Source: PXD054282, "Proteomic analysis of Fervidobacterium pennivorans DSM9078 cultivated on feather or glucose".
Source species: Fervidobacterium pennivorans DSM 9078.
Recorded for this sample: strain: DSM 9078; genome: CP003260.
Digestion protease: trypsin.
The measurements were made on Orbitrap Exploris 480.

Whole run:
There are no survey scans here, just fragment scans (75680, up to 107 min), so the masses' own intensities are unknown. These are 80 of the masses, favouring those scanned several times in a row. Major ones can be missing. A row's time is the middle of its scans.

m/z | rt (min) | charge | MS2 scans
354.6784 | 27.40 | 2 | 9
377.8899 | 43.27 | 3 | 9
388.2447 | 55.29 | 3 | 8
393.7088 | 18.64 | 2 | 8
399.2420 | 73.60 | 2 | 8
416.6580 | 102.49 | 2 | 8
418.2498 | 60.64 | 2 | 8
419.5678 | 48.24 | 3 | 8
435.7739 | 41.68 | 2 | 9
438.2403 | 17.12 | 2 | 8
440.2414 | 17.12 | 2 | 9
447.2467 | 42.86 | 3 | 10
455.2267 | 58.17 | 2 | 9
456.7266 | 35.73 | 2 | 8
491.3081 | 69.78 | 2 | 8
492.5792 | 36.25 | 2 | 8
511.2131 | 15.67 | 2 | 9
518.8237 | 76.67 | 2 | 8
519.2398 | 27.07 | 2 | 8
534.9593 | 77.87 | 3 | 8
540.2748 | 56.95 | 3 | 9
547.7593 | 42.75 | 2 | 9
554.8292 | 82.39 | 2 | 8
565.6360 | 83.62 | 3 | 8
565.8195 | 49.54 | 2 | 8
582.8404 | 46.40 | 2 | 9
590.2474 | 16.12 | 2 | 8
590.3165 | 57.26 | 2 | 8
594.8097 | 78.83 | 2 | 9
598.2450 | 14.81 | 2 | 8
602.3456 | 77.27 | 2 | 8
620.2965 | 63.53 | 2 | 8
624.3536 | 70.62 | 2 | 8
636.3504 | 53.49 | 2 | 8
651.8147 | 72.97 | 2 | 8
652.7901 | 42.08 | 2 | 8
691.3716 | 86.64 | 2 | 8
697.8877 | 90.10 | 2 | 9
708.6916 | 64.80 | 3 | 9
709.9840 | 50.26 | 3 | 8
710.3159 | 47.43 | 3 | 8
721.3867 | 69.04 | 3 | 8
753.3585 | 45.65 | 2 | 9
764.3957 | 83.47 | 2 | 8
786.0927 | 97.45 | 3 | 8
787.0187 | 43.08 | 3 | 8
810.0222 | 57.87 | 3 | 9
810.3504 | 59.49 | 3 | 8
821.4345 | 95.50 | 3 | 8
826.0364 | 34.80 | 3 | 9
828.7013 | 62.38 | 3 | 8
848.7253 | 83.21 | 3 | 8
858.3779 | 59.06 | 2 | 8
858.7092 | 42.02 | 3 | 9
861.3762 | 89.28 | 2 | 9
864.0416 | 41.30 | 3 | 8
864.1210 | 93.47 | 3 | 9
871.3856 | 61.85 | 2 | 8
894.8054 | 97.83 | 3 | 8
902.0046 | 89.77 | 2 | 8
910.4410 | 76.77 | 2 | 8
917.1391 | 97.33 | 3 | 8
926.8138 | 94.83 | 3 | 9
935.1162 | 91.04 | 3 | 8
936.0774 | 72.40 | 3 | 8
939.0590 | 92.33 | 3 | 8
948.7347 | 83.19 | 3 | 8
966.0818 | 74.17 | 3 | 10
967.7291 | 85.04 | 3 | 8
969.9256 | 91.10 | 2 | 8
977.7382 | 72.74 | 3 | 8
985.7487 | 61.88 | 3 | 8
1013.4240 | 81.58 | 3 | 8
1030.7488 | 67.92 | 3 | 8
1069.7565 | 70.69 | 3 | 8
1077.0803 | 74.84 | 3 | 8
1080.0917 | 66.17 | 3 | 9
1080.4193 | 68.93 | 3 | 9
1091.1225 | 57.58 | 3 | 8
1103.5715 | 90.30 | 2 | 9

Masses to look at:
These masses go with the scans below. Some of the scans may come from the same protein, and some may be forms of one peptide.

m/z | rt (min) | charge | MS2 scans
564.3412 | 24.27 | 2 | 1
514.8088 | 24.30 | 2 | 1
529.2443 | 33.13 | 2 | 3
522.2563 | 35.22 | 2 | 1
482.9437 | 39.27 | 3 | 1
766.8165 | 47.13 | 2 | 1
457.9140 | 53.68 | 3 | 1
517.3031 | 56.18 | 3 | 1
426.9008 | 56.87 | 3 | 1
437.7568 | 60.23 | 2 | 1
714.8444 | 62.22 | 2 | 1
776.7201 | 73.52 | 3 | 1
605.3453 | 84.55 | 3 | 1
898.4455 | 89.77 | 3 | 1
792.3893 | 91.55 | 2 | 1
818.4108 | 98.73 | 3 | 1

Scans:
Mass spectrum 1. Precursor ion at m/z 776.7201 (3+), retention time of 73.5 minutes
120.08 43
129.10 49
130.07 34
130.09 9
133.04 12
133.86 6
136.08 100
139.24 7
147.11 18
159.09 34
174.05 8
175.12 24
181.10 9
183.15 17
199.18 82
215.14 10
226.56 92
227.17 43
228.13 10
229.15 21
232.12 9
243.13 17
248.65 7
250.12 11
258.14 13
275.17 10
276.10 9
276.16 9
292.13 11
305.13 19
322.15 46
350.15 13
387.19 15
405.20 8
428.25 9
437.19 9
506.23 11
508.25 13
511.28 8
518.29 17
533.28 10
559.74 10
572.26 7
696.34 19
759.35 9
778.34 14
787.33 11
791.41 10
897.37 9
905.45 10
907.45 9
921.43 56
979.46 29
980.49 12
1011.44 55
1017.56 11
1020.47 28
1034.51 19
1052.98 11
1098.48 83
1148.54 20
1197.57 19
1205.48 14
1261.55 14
Fragment ions: no assignments
Assignment: unassigned

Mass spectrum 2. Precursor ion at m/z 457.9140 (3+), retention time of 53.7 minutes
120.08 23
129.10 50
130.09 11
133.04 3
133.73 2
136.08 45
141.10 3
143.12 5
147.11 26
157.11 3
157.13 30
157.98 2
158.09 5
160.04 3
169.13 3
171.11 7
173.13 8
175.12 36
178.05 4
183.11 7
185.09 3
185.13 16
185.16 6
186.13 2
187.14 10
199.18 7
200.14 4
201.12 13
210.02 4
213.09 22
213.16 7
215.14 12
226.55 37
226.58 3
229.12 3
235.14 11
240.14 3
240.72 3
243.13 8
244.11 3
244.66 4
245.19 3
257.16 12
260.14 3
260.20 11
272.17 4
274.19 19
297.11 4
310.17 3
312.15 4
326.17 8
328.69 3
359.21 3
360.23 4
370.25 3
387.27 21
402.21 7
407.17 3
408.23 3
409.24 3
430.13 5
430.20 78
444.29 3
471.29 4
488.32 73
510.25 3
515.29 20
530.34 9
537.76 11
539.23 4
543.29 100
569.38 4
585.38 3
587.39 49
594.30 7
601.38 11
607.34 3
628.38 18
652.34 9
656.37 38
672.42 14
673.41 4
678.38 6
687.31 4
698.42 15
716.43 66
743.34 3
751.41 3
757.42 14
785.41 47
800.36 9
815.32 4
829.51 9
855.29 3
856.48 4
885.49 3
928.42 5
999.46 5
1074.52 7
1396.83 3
Fragment ions: 147.11 [y1 +K], 260.20 [y2 +L], 607.34 [y5 +AFE], 678.38 [y6 +A], 408.23 [y7++ +H], 1074.52 [y10 +GSD], 537.76 [y10++], 594.30 [y11++ +I], 185.13 [b2 +IA], 129.10 [y1-H2O], 130.09 [y1-NH3], 260.14 [y4-NH3++], 157.13 [a2], 120.08 [immonium F]
Assignment: IAIGSDHAAFELK (0.90)
From: Ribose 5-phosphate isomerase B (Ferpe_0994, H9UC60)
Looks chimeric with: RGSEIIEVTIVR [z=3] - 175.12 [y1], 274.19 [y2], 387.27 [y3], 430.20 [b4], 488.32 [y4], 543.29 [b5], 587.39 [y5], 656.37 [b6], 716.43 [y6], 829.51 [y7]

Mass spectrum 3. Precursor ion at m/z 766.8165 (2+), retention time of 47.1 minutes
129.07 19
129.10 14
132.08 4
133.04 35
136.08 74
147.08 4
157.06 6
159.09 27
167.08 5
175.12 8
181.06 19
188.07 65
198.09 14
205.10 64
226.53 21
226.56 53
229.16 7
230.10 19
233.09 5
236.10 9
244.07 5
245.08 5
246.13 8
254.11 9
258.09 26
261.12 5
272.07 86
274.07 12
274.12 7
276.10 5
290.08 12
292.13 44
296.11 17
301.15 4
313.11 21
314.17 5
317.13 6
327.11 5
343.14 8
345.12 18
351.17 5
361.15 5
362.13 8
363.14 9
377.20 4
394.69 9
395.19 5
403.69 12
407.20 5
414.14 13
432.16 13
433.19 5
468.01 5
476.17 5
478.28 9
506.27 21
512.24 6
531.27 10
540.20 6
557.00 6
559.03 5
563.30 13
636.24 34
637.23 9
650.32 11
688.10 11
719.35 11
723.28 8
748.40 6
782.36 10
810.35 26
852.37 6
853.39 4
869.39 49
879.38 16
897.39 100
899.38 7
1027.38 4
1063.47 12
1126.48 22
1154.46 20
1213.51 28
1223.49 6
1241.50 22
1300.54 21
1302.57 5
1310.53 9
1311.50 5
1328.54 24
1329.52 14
Fragment ions: no assignments
Assignment: no confident match

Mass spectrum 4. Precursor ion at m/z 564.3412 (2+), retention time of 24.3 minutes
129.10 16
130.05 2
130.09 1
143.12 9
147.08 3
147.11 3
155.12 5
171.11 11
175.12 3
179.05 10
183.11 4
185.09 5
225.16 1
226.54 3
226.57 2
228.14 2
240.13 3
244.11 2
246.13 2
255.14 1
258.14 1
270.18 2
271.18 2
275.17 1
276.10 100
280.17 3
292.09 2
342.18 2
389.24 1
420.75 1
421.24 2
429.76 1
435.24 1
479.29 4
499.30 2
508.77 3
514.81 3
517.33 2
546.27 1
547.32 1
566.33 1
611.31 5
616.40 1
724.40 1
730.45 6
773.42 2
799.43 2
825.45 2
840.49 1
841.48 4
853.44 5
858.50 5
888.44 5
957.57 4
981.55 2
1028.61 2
Fragment ions: 147.11 [y1 +K], 389.24 [y3 +LE], 517.33 [y4 +K], 616.40 [y5 +V], 730.45 [y6 +N], 858.50 [y7 +Q], 429.76 [y7++], 957.57 [y8 +V], 479.29 [y8++], 1028.61 [y9 +A], 514.81 [y9++], 171.11 [b2 +VA], 270.18 [b3 +V], 129.10 [y1-H2O], 130.09 [y1-NH3], 258.14 [y2-H2O], 840.49 [y7-H2O], 841.48 [y7-NH3], 420.75 [y7-H2O++], 421.24 [y7-NH3++], 143.12 [a2], 342.18 [VQN internal]
Assignment: VAVQNVKLEK (0.99)
From: 5'-nucleotidase/2',3'-cyclic phosphodiesterase-like hydrolase (Ferpe_1001, H9UC67)

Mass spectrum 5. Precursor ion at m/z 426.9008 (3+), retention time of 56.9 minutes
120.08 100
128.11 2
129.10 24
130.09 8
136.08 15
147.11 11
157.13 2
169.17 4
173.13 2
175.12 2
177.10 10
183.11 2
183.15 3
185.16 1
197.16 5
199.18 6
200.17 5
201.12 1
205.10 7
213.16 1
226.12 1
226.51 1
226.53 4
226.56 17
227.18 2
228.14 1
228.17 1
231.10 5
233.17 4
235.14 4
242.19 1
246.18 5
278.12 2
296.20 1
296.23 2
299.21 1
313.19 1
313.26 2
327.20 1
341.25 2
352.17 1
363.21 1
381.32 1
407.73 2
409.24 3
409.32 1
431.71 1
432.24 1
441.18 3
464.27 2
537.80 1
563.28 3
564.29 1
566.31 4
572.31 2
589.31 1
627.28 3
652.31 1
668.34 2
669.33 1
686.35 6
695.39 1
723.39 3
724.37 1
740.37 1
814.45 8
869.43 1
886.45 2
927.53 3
Fragment ions: 147.11 [y1 +K], 246.18 [y2 +V], 409.24 [y3 +Y], 572.31 [y4 +Y], 686.35 [y5 +N], 814.45 [y6 +K], 407.73 [y6++], 927.53 [y7 +I], 464.27 [y7++], 537.80 [y8++ +F], 566.31 [y9++ +G], 205.10 [b2 +FG], 352.17 [b3 +F], 129.10 [y1-H2O], 130.09 [y1-NH3], 228.17 [y2-H2O], 669.33 [y5-NH3], 177.10 [a2], 242.19 [IK internal], 278.12 [NY internal], 441.18 [NYY internal], 120.08 [immonium F], 136.08 [immonium Y]
Assignment: FGFIKNYYVK (0.99)
From: 5'-nucleotidase/2',3'-cyclic phosphodiesterase-like hydrolase (Ferpe_1001, H9UC67)

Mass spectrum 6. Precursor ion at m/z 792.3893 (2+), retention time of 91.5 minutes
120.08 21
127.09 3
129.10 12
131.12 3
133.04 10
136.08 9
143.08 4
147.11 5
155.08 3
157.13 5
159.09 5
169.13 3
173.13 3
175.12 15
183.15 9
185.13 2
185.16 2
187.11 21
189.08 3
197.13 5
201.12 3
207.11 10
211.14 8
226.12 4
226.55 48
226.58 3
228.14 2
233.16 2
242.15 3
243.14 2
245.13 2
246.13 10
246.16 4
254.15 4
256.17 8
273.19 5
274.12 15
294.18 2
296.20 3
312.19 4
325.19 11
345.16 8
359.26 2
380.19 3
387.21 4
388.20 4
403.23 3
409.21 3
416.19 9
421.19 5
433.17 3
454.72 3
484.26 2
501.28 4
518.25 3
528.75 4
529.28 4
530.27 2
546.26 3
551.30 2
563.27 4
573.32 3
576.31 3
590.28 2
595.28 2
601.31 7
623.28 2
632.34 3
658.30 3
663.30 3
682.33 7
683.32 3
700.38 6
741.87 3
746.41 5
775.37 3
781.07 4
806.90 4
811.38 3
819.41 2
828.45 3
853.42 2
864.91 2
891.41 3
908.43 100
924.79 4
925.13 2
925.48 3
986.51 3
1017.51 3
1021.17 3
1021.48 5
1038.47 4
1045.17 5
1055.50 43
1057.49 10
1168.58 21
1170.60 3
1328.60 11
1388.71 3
Fragment ions: 175.12 [y1 +R], 246.16 [y2 +A], 409.21 [y3 +Y], 551.30 [y5 +AA], 682.33 [y6 +M], 811.38 [y7 +E], 908.43 [y8 +P], 454.72 [y8++], 1055.50 [y9 +F], 1168.58 [y10 +L], 1328.60 [y11 +C[+57.0215]], 143.08 [b2 +AA], 256.17 [b3 +L], 416.19 [b4 +C[+57.0215]], 529.28 [b5 +L], 891.41 [y8-NH3], 1038.47 [y9-NH3], 388.20 [a4], 501.28 [a5], 157.13 [AL-CO internal], 185.13 [AL internal], 245.13 [FP internal], 246.13 [LC[+57.0215]-CO internal], 274.12 [LC[+57.0215] internal], 345.16 [ALC[+57.0215] internal], 387.21 [LC[+57.0215]L internal], 421.19 [C[+57.0215]LF internal], 120.08 [immonium F], 133.04 [immonium C(cam)], 136.08 [immonium Y]
Assignment: AALC[+57.0215]LFPEMAAYAR (0.99)
From: Ribose 5-phosphate isomerase B (Ferpe_0994, H9UC60)

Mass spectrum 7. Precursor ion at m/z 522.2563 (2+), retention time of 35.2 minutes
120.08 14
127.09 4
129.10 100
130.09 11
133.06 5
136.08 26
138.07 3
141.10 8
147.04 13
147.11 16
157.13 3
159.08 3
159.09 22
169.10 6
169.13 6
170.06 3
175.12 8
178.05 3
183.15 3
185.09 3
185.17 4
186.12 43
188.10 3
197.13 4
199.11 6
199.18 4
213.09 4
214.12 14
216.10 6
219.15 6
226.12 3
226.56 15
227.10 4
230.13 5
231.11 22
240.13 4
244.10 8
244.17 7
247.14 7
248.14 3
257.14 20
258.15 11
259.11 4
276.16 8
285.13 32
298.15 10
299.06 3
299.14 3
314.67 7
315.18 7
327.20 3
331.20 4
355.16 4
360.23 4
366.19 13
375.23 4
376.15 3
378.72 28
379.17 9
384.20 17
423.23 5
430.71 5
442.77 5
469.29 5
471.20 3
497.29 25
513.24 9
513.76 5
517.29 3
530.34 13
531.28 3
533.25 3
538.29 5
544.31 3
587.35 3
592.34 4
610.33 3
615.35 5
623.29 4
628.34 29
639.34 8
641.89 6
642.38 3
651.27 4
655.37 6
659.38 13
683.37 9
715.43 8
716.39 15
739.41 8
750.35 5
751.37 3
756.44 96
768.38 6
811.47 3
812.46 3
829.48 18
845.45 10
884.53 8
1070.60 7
Fragment ions: 147.11 [y1 +K], 276.16 [y2 +E], 375.23 [y3 +V], 538.29 [y4 +Y], 639.34 [y5 +T], 768.38 [y6 +E], 129.10 [y1-H2O], 130.09 [y1-NH3], 258.15 [y2-H2O], 259.11 [b2-NH3], 750.35 [b6-H2O], 248.14 [a2], 120.08 [immonium F], 136.08 [immonium Y]
Assignment: QFETYVEK (0.90)
From: 5'-nucleotidase/2',3'-cyclic phosphodiesterase-like hydrolase (Ferpe_1001, H9UC67)

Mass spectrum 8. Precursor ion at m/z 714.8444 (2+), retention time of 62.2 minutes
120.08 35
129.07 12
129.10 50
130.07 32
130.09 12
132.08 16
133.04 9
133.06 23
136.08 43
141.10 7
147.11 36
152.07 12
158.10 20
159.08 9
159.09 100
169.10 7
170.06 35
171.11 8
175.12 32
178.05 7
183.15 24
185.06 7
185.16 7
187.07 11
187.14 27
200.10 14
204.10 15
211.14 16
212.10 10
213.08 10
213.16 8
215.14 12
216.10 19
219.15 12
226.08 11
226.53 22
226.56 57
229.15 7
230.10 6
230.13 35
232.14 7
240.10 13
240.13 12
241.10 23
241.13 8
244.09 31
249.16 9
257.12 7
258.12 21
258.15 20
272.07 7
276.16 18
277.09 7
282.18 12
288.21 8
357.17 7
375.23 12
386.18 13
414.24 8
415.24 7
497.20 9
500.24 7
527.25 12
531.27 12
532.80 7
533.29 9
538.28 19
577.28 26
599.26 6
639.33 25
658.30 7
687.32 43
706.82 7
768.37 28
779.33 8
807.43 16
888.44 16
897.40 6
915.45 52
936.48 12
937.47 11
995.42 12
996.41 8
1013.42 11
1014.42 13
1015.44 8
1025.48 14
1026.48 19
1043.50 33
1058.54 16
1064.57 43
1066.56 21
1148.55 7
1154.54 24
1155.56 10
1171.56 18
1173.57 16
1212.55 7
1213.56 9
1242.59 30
Relative to scan 7, the neutral mass is about 385.18 Da heavier. The peaks in common include scan 7's y1, y2, y3, y4, y5 and y6.
Fragment ions: 147.11 [y1 +K], 276.16 [y2 +E], 375.23 [y3 +V], 538.28 [y4 +Y], 639.33 [y5 +T], 768.37 [y6 +E], 915.45 [y7 +F], 1043.50 [y8 +Q], 1171.56 [y9 +Q], 1242.59 [y10 +A], 258.12 [b2 +WA], 386.18 [b3 +Q], 129.10 [y1-H2O], 130.09 [y1-NH3], 258.15 [y2-H2O], 1025.48 [y8-H2O], 1026.48 [y8-NH3], 1154.54 [y9-NH3], 577.28 [y9-H2O++], 497.20 [b4-NH3], 230.13 [a2], 120.08 [immonium F], 136.08 [immonium Y], 159.09 [immonium W]
Assignment: WAQQFETYVEK (0.99)
From: 5'-nucleotidase/2',3'-cyclic phosphodiesterase-like hydrolase (Ferpe_1001, H9UC67)

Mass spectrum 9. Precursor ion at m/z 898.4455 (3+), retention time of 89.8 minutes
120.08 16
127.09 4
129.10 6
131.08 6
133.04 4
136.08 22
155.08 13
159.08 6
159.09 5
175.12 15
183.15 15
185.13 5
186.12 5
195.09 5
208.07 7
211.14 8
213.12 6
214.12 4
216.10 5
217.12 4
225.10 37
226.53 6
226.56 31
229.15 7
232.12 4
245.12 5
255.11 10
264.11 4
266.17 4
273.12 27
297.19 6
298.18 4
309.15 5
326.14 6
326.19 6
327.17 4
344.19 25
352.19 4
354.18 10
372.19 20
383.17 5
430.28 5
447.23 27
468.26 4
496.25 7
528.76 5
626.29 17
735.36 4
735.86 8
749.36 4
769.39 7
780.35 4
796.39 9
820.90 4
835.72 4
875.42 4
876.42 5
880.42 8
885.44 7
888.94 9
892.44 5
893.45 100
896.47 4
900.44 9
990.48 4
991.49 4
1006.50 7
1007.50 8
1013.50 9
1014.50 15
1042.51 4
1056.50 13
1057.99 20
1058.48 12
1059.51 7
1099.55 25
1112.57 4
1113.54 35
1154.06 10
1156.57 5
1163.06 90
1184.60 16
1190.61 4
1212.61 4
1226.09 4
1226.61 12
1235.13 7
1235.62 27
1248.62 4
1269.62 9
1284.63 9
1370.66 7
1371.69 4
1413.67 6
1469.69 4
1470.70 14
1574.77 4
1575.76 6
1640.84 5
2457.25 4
Fragment ions: 175.12 [y1 +R], 266.17 [y4++ +VTR], 352.19 [y6++ +GD], 769.39 [y14++], 1006.50 [y18++], 1099.55 [y19++ +W], 1184.60 [y21++ +GI], 1235.13 [y22++ +T], 225.10 [b2 +SH], 326.14 [b3 +T], 383.17 [b4 +G], 496.25 [b5 +I], 1042.51 [b9], 1156.57 [b10 +N], 1226.61 [y22-NH3++], 1469.69 [b13-H2O], 1470.70 [b13-NH3], 735.36 [b13-H2O++], 735.86 [b13-NH3++], 468.26 [a5], 892.44 [precursor-H2O+++], 120.08 [immonium F], 159.09 [immonium W]
Assignment: SHTGIWNVFNPSFGGFIEGDVTRR (0.90)
From: a variant or close relative of 5'-nucleotidase/2',3'-cyclic phosphodiesterase-like hydrolase (Ferpe_1001, H9UC67)

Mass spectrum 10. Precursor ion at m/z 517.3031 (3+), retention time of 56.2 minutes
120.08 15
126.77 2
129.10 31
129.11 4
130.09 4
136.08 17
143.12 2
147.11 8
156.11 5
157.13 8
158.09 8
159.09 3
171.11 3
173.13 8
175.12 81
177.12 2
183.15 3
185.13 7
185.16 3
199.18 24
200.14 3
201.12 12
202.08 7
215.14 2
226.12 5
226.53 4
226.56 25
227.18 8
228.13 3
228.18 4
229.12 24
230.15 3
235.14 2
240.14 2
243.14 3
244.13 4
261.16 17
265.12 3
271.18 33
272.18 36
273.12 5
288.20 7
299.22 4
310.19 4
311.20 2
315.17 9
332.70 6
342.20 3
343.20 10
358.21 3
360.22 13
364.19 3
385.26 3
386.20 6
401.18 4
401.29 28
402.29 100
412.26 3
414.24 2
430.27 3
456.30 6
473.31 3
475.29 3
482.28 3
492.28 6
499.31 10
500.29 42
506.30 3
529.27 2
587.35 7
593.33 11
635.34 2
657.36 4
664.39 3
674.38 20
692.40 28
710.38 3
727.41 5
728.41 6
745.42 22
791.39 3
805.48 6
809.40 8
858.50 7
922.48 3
Fragment ions: 147.11 [y1 +K], 261.16 [y2 +N], 360.22 [y3 +V], 473.31 [y4 +L], 587.35 [y5 +N], 674.38 [y6 +S], 745.42 [y7 +A], 858.50 [y8 +L], 201.12 [b2 +SL], 430.27 [b4 +KT], 593.33 [b5 +Y], 692.40 [b6 +V], 805.48 [b7 +L], 482.28 [b9++ +AS], 129.10 [y1-H2O], 130.09 [y1-NH3], 243.14 [y2-H2O], 244.13 [y2-NH3], 657.36 [y6-NH3], 727.41 [y7-H2O], 412.26 [b4-H2O], 173.13 [a2], 273.12 [ASN internal], 315.17 [SNL internal], 364.19 [TYV internal], 386.20 [LASN internal], 492.28 [KTYV internal], 506.30 [LKTY internal], 136.08 [immonium Y]
Assignment: SLKTYVLASNLVNK (0.99)
From: 5'-nucleotidase/2',3'-cyclic phosphodiesterase-like hydrolase (Ferpe_1001, H9UC67)

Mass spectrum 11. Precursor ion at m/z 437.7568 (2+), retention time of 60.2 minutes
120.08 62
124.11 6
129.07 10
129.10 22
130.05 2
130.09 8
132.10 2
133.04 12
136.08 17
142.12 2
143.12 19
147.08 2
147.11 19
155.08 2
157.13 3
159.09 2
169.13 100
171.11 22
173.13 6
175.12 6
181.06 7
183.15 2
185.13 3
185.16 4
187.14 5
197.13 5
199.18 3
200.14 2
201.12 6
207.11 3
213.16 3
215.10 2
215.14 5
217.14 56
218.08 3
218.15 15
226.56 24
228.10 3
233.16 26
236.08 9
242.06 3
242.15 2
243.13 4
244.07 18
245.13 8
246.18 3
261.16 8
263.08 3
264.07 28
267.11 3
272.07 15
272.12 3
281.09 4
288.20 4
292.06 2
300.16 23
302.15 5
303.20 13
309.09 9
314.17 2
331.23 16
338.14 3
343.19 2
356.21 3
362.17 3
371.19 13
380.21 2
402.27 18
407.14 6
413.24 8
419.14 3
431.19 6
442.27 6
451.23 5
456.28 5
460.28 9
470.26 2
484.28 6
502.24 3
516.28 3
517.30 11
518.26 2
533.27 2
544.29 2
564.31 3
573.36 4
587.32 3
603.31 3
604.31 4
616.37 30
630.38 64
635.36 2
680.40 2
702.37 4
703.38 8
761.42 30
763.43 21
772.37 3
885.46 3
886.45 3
Fragment ions: 147.11 [y1 +K], 218.15 [y2 +A], 331.23 [y3 +L], 460.28 [y4 +E], 573.36 [y5 +I], 630.38 [y6 +G], 761.42 [y7 +M], 245.13 [b2 +LM], 302.15 [b3 +G], 544.29 [b5 +IE], 129.10 [y1-H2O], 130.09 [y1-NH3], 200.14 [y2-H2O], 201.12 [y2-NH3], 442.27 [y4-H2O], 217.14 [a2], 516.28 [a5], 300.16 [GIE internal], 314.17 [ELA internal], 413.24 [GIEL internal], 431.19 [MGIE internal]
Assignment: LMGIELAK (0.99)
From: Ribose 5-phosphate isomerase B (Ferpe_0994, H9UC60)

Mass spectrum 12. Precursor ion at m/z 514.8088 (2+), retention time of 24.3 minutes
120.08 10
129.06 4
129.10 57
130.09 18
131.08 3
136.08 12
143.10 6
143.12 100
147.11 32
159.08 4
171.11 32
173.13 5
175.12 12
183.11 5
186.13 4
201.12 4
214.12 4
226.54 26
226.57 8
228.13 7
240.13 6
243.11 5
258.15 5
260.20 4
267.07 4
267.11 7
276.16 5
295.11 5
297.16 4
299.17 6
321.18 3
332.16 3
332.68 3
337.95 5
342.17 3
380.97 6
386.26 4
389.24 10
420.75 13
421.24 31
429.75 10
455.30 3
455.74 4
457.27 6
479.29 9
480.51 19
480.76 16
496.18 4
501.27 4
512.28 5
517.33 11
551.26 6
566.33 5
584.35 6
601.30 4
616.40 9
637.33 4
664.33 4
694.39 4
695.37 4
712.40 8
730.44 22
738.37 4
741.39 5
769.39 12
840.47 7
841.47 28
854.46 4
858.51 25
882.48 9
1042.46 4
Against scan 4, this peptide measures about 99.06 Da lighter. The peaks in common include scan 4's y1, y3, y4, y5, y6, y7, y7++ and y8++.
Fragment ions: 147.11 [y1 +K], 276.16 [y2 +E], 389.24 [y3 +L], 517.33 [y4 +K], 616.40 [y5 +V], 730.44 [y6 +N], 858.51 [y7 +Q], 429.75 [y7++], 479.29 [y8++ +V], 171.11 [b2 +AV], 299.17 [b3 +Q], 512.28 [b5 +NV], 129.10 [y1-H2O], 130.09 [y1-NH3], 258.15 [y2-H2O], 841.47 [y7-NH3], 420.75 [y7-H2O++], 421.24 [y7-NH3++], 143.12 [a2], 186.13 [NV-CO internal], 214.12 [NV internal], 228.13 [VQ internal], 243.11 [QN internal]
Assignment: AVQNVKLEK (0.99)
From: 5'-nucleotidase/2',3'-cyclic phosphodiesterase-like hydrolase (Ferpe_1001, H9UC67)

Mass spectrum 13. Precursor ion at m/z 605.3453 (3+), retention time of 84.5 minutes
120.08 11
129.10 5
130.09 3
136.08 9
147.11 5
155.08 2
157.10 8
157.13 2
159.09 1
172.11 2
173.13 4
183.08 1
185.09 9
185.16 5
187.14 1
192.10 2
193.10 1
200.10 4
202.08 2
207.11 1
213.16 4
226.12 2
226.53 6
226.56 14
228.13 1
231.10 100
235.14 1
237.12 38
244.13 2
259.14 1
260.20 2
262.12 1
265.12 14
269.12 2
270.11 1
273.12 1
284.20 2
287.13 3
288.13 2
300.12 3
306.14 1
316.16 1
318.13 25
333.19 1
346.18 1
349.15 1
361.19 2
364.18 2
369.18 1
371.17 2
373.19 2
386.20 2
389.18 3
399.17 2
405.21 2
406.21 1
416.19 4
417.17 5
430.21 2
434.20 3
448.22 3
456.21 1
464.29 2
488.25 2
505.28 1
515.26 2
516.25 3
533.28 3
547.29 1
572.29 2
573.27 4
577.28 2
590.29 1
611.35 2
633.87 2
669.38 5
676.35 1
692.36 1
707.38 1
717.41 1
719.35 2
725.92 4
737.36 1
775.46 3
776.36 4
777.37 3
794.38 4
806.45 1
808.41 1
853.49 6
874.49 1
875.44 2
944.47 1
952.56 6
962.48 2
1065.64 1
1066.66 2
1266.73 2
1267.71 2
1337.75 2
Fragment ions: 147.11 [y1 +K], 260.20 [y2 +I], 464.29 [y4 +GF], 611.35 [y5 +F], 853.49 [y7 +NK], 952.56 [y8 +V], 1065.64 [y9 +L], 1266.73 [y11 +SN], 633.87 [y11++], 1337.75 [y12 +A], 669.38 [y12++], 725.92 [y13++ +L], 775.46 [y14++ +V], 265.12 [b2 +TY], 364.18 [b3 +V], 129.10 [y1-H2O], 130.09 [y1-NH3], 717.41 [y13-NH3++], 346.18 [b3-H2O], 237.12 [a2], 273.12 [ASN internal], 284.20 [VLA internal], 333.19 [KFG internal], 386.20 [LASN internal], 120.08 [immonium F], 136.08 [immonium Y]
Assignment: TYVLASNLVNKFGFIK (0.99)
From: 5'-nucleotidase/2',3'-cyclic phosphodiesterase-like hydrolase (Ferpe_1001, H9UC67)

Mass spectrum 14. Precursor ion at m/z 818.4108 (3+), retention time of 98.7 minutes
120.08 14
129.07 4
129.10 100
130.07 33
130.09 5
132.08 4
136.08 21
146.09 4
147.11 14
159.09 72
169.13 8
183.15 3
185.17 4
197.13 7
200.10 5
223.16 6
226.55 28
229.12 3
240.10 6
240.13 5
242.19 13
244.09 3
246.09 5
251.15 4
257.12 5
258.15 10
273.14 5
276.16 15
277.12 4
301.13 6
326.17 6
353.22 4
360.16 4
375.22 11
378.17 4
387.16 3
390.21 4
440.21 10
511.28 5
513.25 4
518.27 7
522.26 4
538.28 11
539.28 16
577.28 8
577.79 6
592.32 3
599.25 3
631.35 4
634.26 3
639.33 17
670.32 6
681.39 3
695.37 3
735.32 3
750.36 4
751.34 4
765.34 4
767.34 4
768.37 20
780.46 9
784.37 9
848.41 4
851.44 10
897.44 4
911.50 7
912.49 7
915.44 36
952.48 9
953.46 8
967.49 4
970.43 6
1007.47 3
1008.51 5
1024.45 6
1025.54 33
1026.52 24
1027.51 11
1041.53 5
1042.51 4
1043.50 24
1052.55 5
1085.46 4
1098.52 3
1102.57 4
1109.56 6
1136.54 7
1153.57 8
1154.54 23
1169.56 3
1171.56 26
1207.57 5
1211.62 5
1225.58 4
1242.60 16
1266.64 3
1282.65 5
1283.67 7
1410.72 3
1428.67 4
Relative to scan 8, this peptide measures about 1024.54 Da heavier. Recurring here: scan 8's y3, y4, y5, y6, y7, y8, y9 and y10. Shifted by that mass: that scan's b2 to 1282.65 (b11 here), b3 to 1410.72 (b12 here).
Fragment ions: 147.11 [y1 +K], 276.16 [y2 +E], 375.22 [y3 +V], 538.28 [y4 +Y], 639.33 [y5 +T], 768.37 [y6 +E], 915.44 [y7 +F], 1043.50 [y8 +Q], 522.26 [y8++], 1171.56 [y9 +Q], 1242.60 [y10 +A], 1428.67 [y11 +W], 242.19 [b2 +IK], 681.39 [b6], 780.46 [b7 +V], 911.50 [b8 +M], 1025.54 [b9 +N], 1211.62 [b10 +W], 1282.65 [b11 +A], 1410.72 [b12 +Q], 129.10 [y1-H2O], 130.09 [y1-NH3], 258.15 [y2-H2O], 750.36 [y6-H2O], 751.34 [y6-NH3], 897.44 [y7-H2O], 513.25 [y8-H2O++], 1154.54 [y9-NH3], 577.28 [y9-H2O++], 1225.58 [y10-NH3], 1008.51 [b9-NH3], 169.13 [PV-CO internal], 197.13 [PV internal], 200.10 [AQ internal], 229.12 [VE internal], 244.09 [EN internal], 246.09 [MN internal], 257.12 [QQ internal], 273.14 [NW-CO internal], 277.12 [FE internal], 301.13 [NW internal], 326.17 [PVE internal], 360.16 [FET-H2O internal], 378.17 [FET internal], 440.21 [PVEN internal], 539.28 [PVENV internal], 670.32 [PVENVM internal], 120.08 [immonium F], 136.08 [immonium Y], 159.09 [immonium W]
Assignment: IKPVENVMNWAQQFETYVEK (0.99)
From: 5'-nucleotidase/2',3'-cyclic phosphodiesterase-like hydrolase (Ferpe_1001, H9UC67)

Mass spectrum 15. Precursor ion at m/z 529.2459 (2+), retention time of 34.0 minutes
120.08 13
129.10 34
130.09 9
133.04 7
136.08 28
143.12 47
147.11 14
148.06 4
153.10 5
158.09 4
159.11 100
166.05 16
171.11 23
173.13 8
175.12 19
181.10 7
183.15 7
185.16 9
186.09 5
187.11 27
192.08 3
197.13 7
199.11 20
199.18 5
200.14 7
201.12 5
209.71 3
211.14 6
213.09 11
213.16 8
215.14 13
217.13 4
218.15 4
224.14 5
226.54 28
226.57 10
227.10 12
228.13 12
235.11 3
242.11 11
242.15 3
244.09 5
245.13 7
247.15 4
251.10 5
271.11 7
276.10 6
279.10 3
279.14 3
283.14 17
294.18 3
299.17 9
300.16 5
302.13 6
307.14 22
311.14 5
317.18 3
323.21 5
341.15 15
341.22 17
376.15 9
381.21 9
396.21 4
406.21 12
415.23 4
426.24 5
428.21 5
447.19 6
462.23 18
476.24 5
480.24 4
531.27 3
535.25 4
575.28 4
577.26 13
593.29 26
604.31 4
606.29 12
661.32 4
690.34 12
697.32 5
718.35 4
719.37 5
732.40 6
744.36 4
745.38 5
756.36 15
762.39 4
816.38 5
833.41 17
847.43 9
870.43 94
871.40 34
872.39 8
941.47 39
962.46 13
Fragment ions: 147.11 [y1 +K], 218.15 [y2 +A], 381.21 [y3 +Y], 593.29 [y5 +PD], 756.36 [y6 +Y], 187.11 [b2 +SV], 302.13 [b3 +D], 129.10 [y1-H2O], 130.09 [y1-NH3], 200.14 [y2-H2O], 201.12 [y2-NH3], 575.28 [y5-H2O], 447.19 [b4-H2O], 159.11 [a2], 376.15 [DYP internal], 136.08 [immonium Y]
Assignment: SVDYPDYAK (0.85)
From: Ribose 5-phosphate isomerase B (Ferpe_0994, H9UC60)

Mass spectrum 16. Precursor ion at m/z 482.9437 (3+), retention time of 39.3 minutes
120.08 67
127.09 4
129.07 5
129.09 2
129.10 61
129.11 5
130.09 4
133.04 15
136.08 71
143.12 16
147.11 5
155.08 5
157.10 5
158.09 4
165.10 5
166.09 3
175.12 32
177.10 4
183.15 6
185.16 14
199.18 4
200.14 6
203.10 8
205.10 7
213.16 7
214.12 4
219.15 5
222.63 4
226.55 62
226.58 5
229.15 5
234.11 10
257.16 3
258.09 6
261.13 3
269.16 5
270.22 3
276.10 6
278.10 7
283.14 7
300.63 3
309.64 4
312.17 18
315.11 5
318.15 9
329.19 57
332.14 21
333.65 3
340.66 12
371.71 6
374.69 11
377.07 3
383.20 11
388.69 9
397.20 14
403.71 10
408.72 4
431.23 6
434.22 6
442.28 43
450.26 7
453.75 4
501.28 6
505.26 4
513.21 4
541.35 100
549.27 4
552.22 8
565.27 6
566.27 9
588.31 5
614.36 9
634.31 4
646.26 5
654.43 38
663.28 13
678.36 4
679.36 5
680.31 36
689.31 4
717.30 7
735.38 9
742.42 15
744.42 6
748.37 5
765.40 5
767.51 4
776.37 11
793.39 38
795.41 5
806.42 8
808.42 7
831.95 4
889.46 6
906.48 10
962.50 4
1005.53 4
Fragment ions: 175.12 [y1 +R], 329.19 [y3 +PG], 165.10 [y3++], 442.28 [y4 +L], 541.35 [y5 +V], 654.43 [y6 +L], 767.51 [y7 +I], 566.27 [b5], 680.31 [b6 +N], 340.66 [b6++], 793.39 [b7 +I], 397.20 [b7++], 906.48 [b8 +L], 453.75 [b8++], 158.09 [y1-NH3], 312.17 [y3-NH3], 663.28 [b6-NH3], 332.14 [b6-NH3++], 776.37 [b7-NH3], 388.69 [b7-NH3++], 889.46 [b8-NH3], 765.40 [a7], 127.09 [PG-CO internal], 155.08 [PG internal], 185.16 [LV-CO internal], 213.16 [LV internal], 129.11 [immonium R]
Assignment: KHNDANILVLPGR (0.99)
From: Ribose 5-phosphate isomerase B (Ferpe_0994, H9UC60)

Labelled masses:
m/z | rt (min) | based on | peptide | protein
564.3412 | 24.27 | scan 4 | VAVQNVKLEK | 5'-nucleotidase/2',3'-cyclic phosphodiesterase-like hydrolase (H9UC67)
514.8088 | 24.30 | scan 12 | AVQNVKLEK | 5'-nucleotidase/2',3'-cyclic phosphodiesterase-like hydrolase (H9UC67)
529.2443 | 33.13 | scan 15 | SVDYPDYAK | Ribose 5-phosphate isomerase B (H9UC60)
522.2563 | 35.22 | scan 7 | QFETYVEK | 5'-nucleotidase/2',3'-cyclic phosphodiesterase-like hydrolase (H9UC67)
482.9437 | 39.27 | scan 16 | KHNDANILVLPGR | Ribose 5-phosphate isomerase B (H9UC60)
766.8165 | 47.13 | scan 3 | unassigned | -
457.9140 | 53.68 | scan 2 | IAIGSDHAAFELK | Ribose 5-phosphate isomerase B (H9UC60)
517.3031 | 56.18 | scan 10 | SLKTYVLASNLVNK | 5'-nucleotidase/2',3'-cyclic phosphodiesterase-like hydrolase (H9UC67)
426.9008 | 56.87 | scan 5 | FGFIKNYYVK | 5'-nucleotidase/2',3'-cyclic phosphodiesterase-like hydrolase (H9UC67)
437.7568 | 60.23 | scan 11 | LMGIELAK | Ribose 5-phosphate isomerase B (H9UC60)
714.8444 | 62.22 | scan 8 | WAQQFETYVEK | 5'-nucleotidase/2',3'-cyclic phosphodiesterase-like hydrolase (H9UC67)
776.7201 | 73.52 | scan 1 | unassigned | -
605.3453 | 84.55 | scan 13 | TYVLASNLVNKFGFIK | 5'-nucleotidase/2',3'-cyclic phosphodiesterase-like hydrolase (H9UC67)
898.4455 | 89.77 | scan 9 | SHTGIWNVFNPSFGGFIEGDVTRR | a variant or close relative of 5'-nucleotidase/2',3'-cyclic phosphodiesterase-like hydrolase (H9UC67)
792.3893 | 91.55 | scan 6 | AALC[+57.0215]LFPEMAAYAR | Ribose 5-phosphate isomerase B (H9UC60)
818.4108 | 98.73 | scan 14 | IKPVENVMNWAQQFETYVEK | 5'-nucleotidase/2',3'-cyclic phosphodiesterase-like hydrolase (H9UC67)

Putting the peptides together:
- Scans 2, 6, 11, 15 and 16: 5 peptides of Ribose 5-phosphate isomerase B (Ferpe_0994, H9UC60). These scans cover residues 3-15, 39-47 and 83-117 of its 145 residues.
- Scans 4, 5, 7, 8, 9, 10, 12, 13 and 14: 9 peptides of 5'-nucleotidase/2',3'-cyclic phosphodiesterase-like hydrolase (Ferpe_1001, H9UC67) or of its close relatives.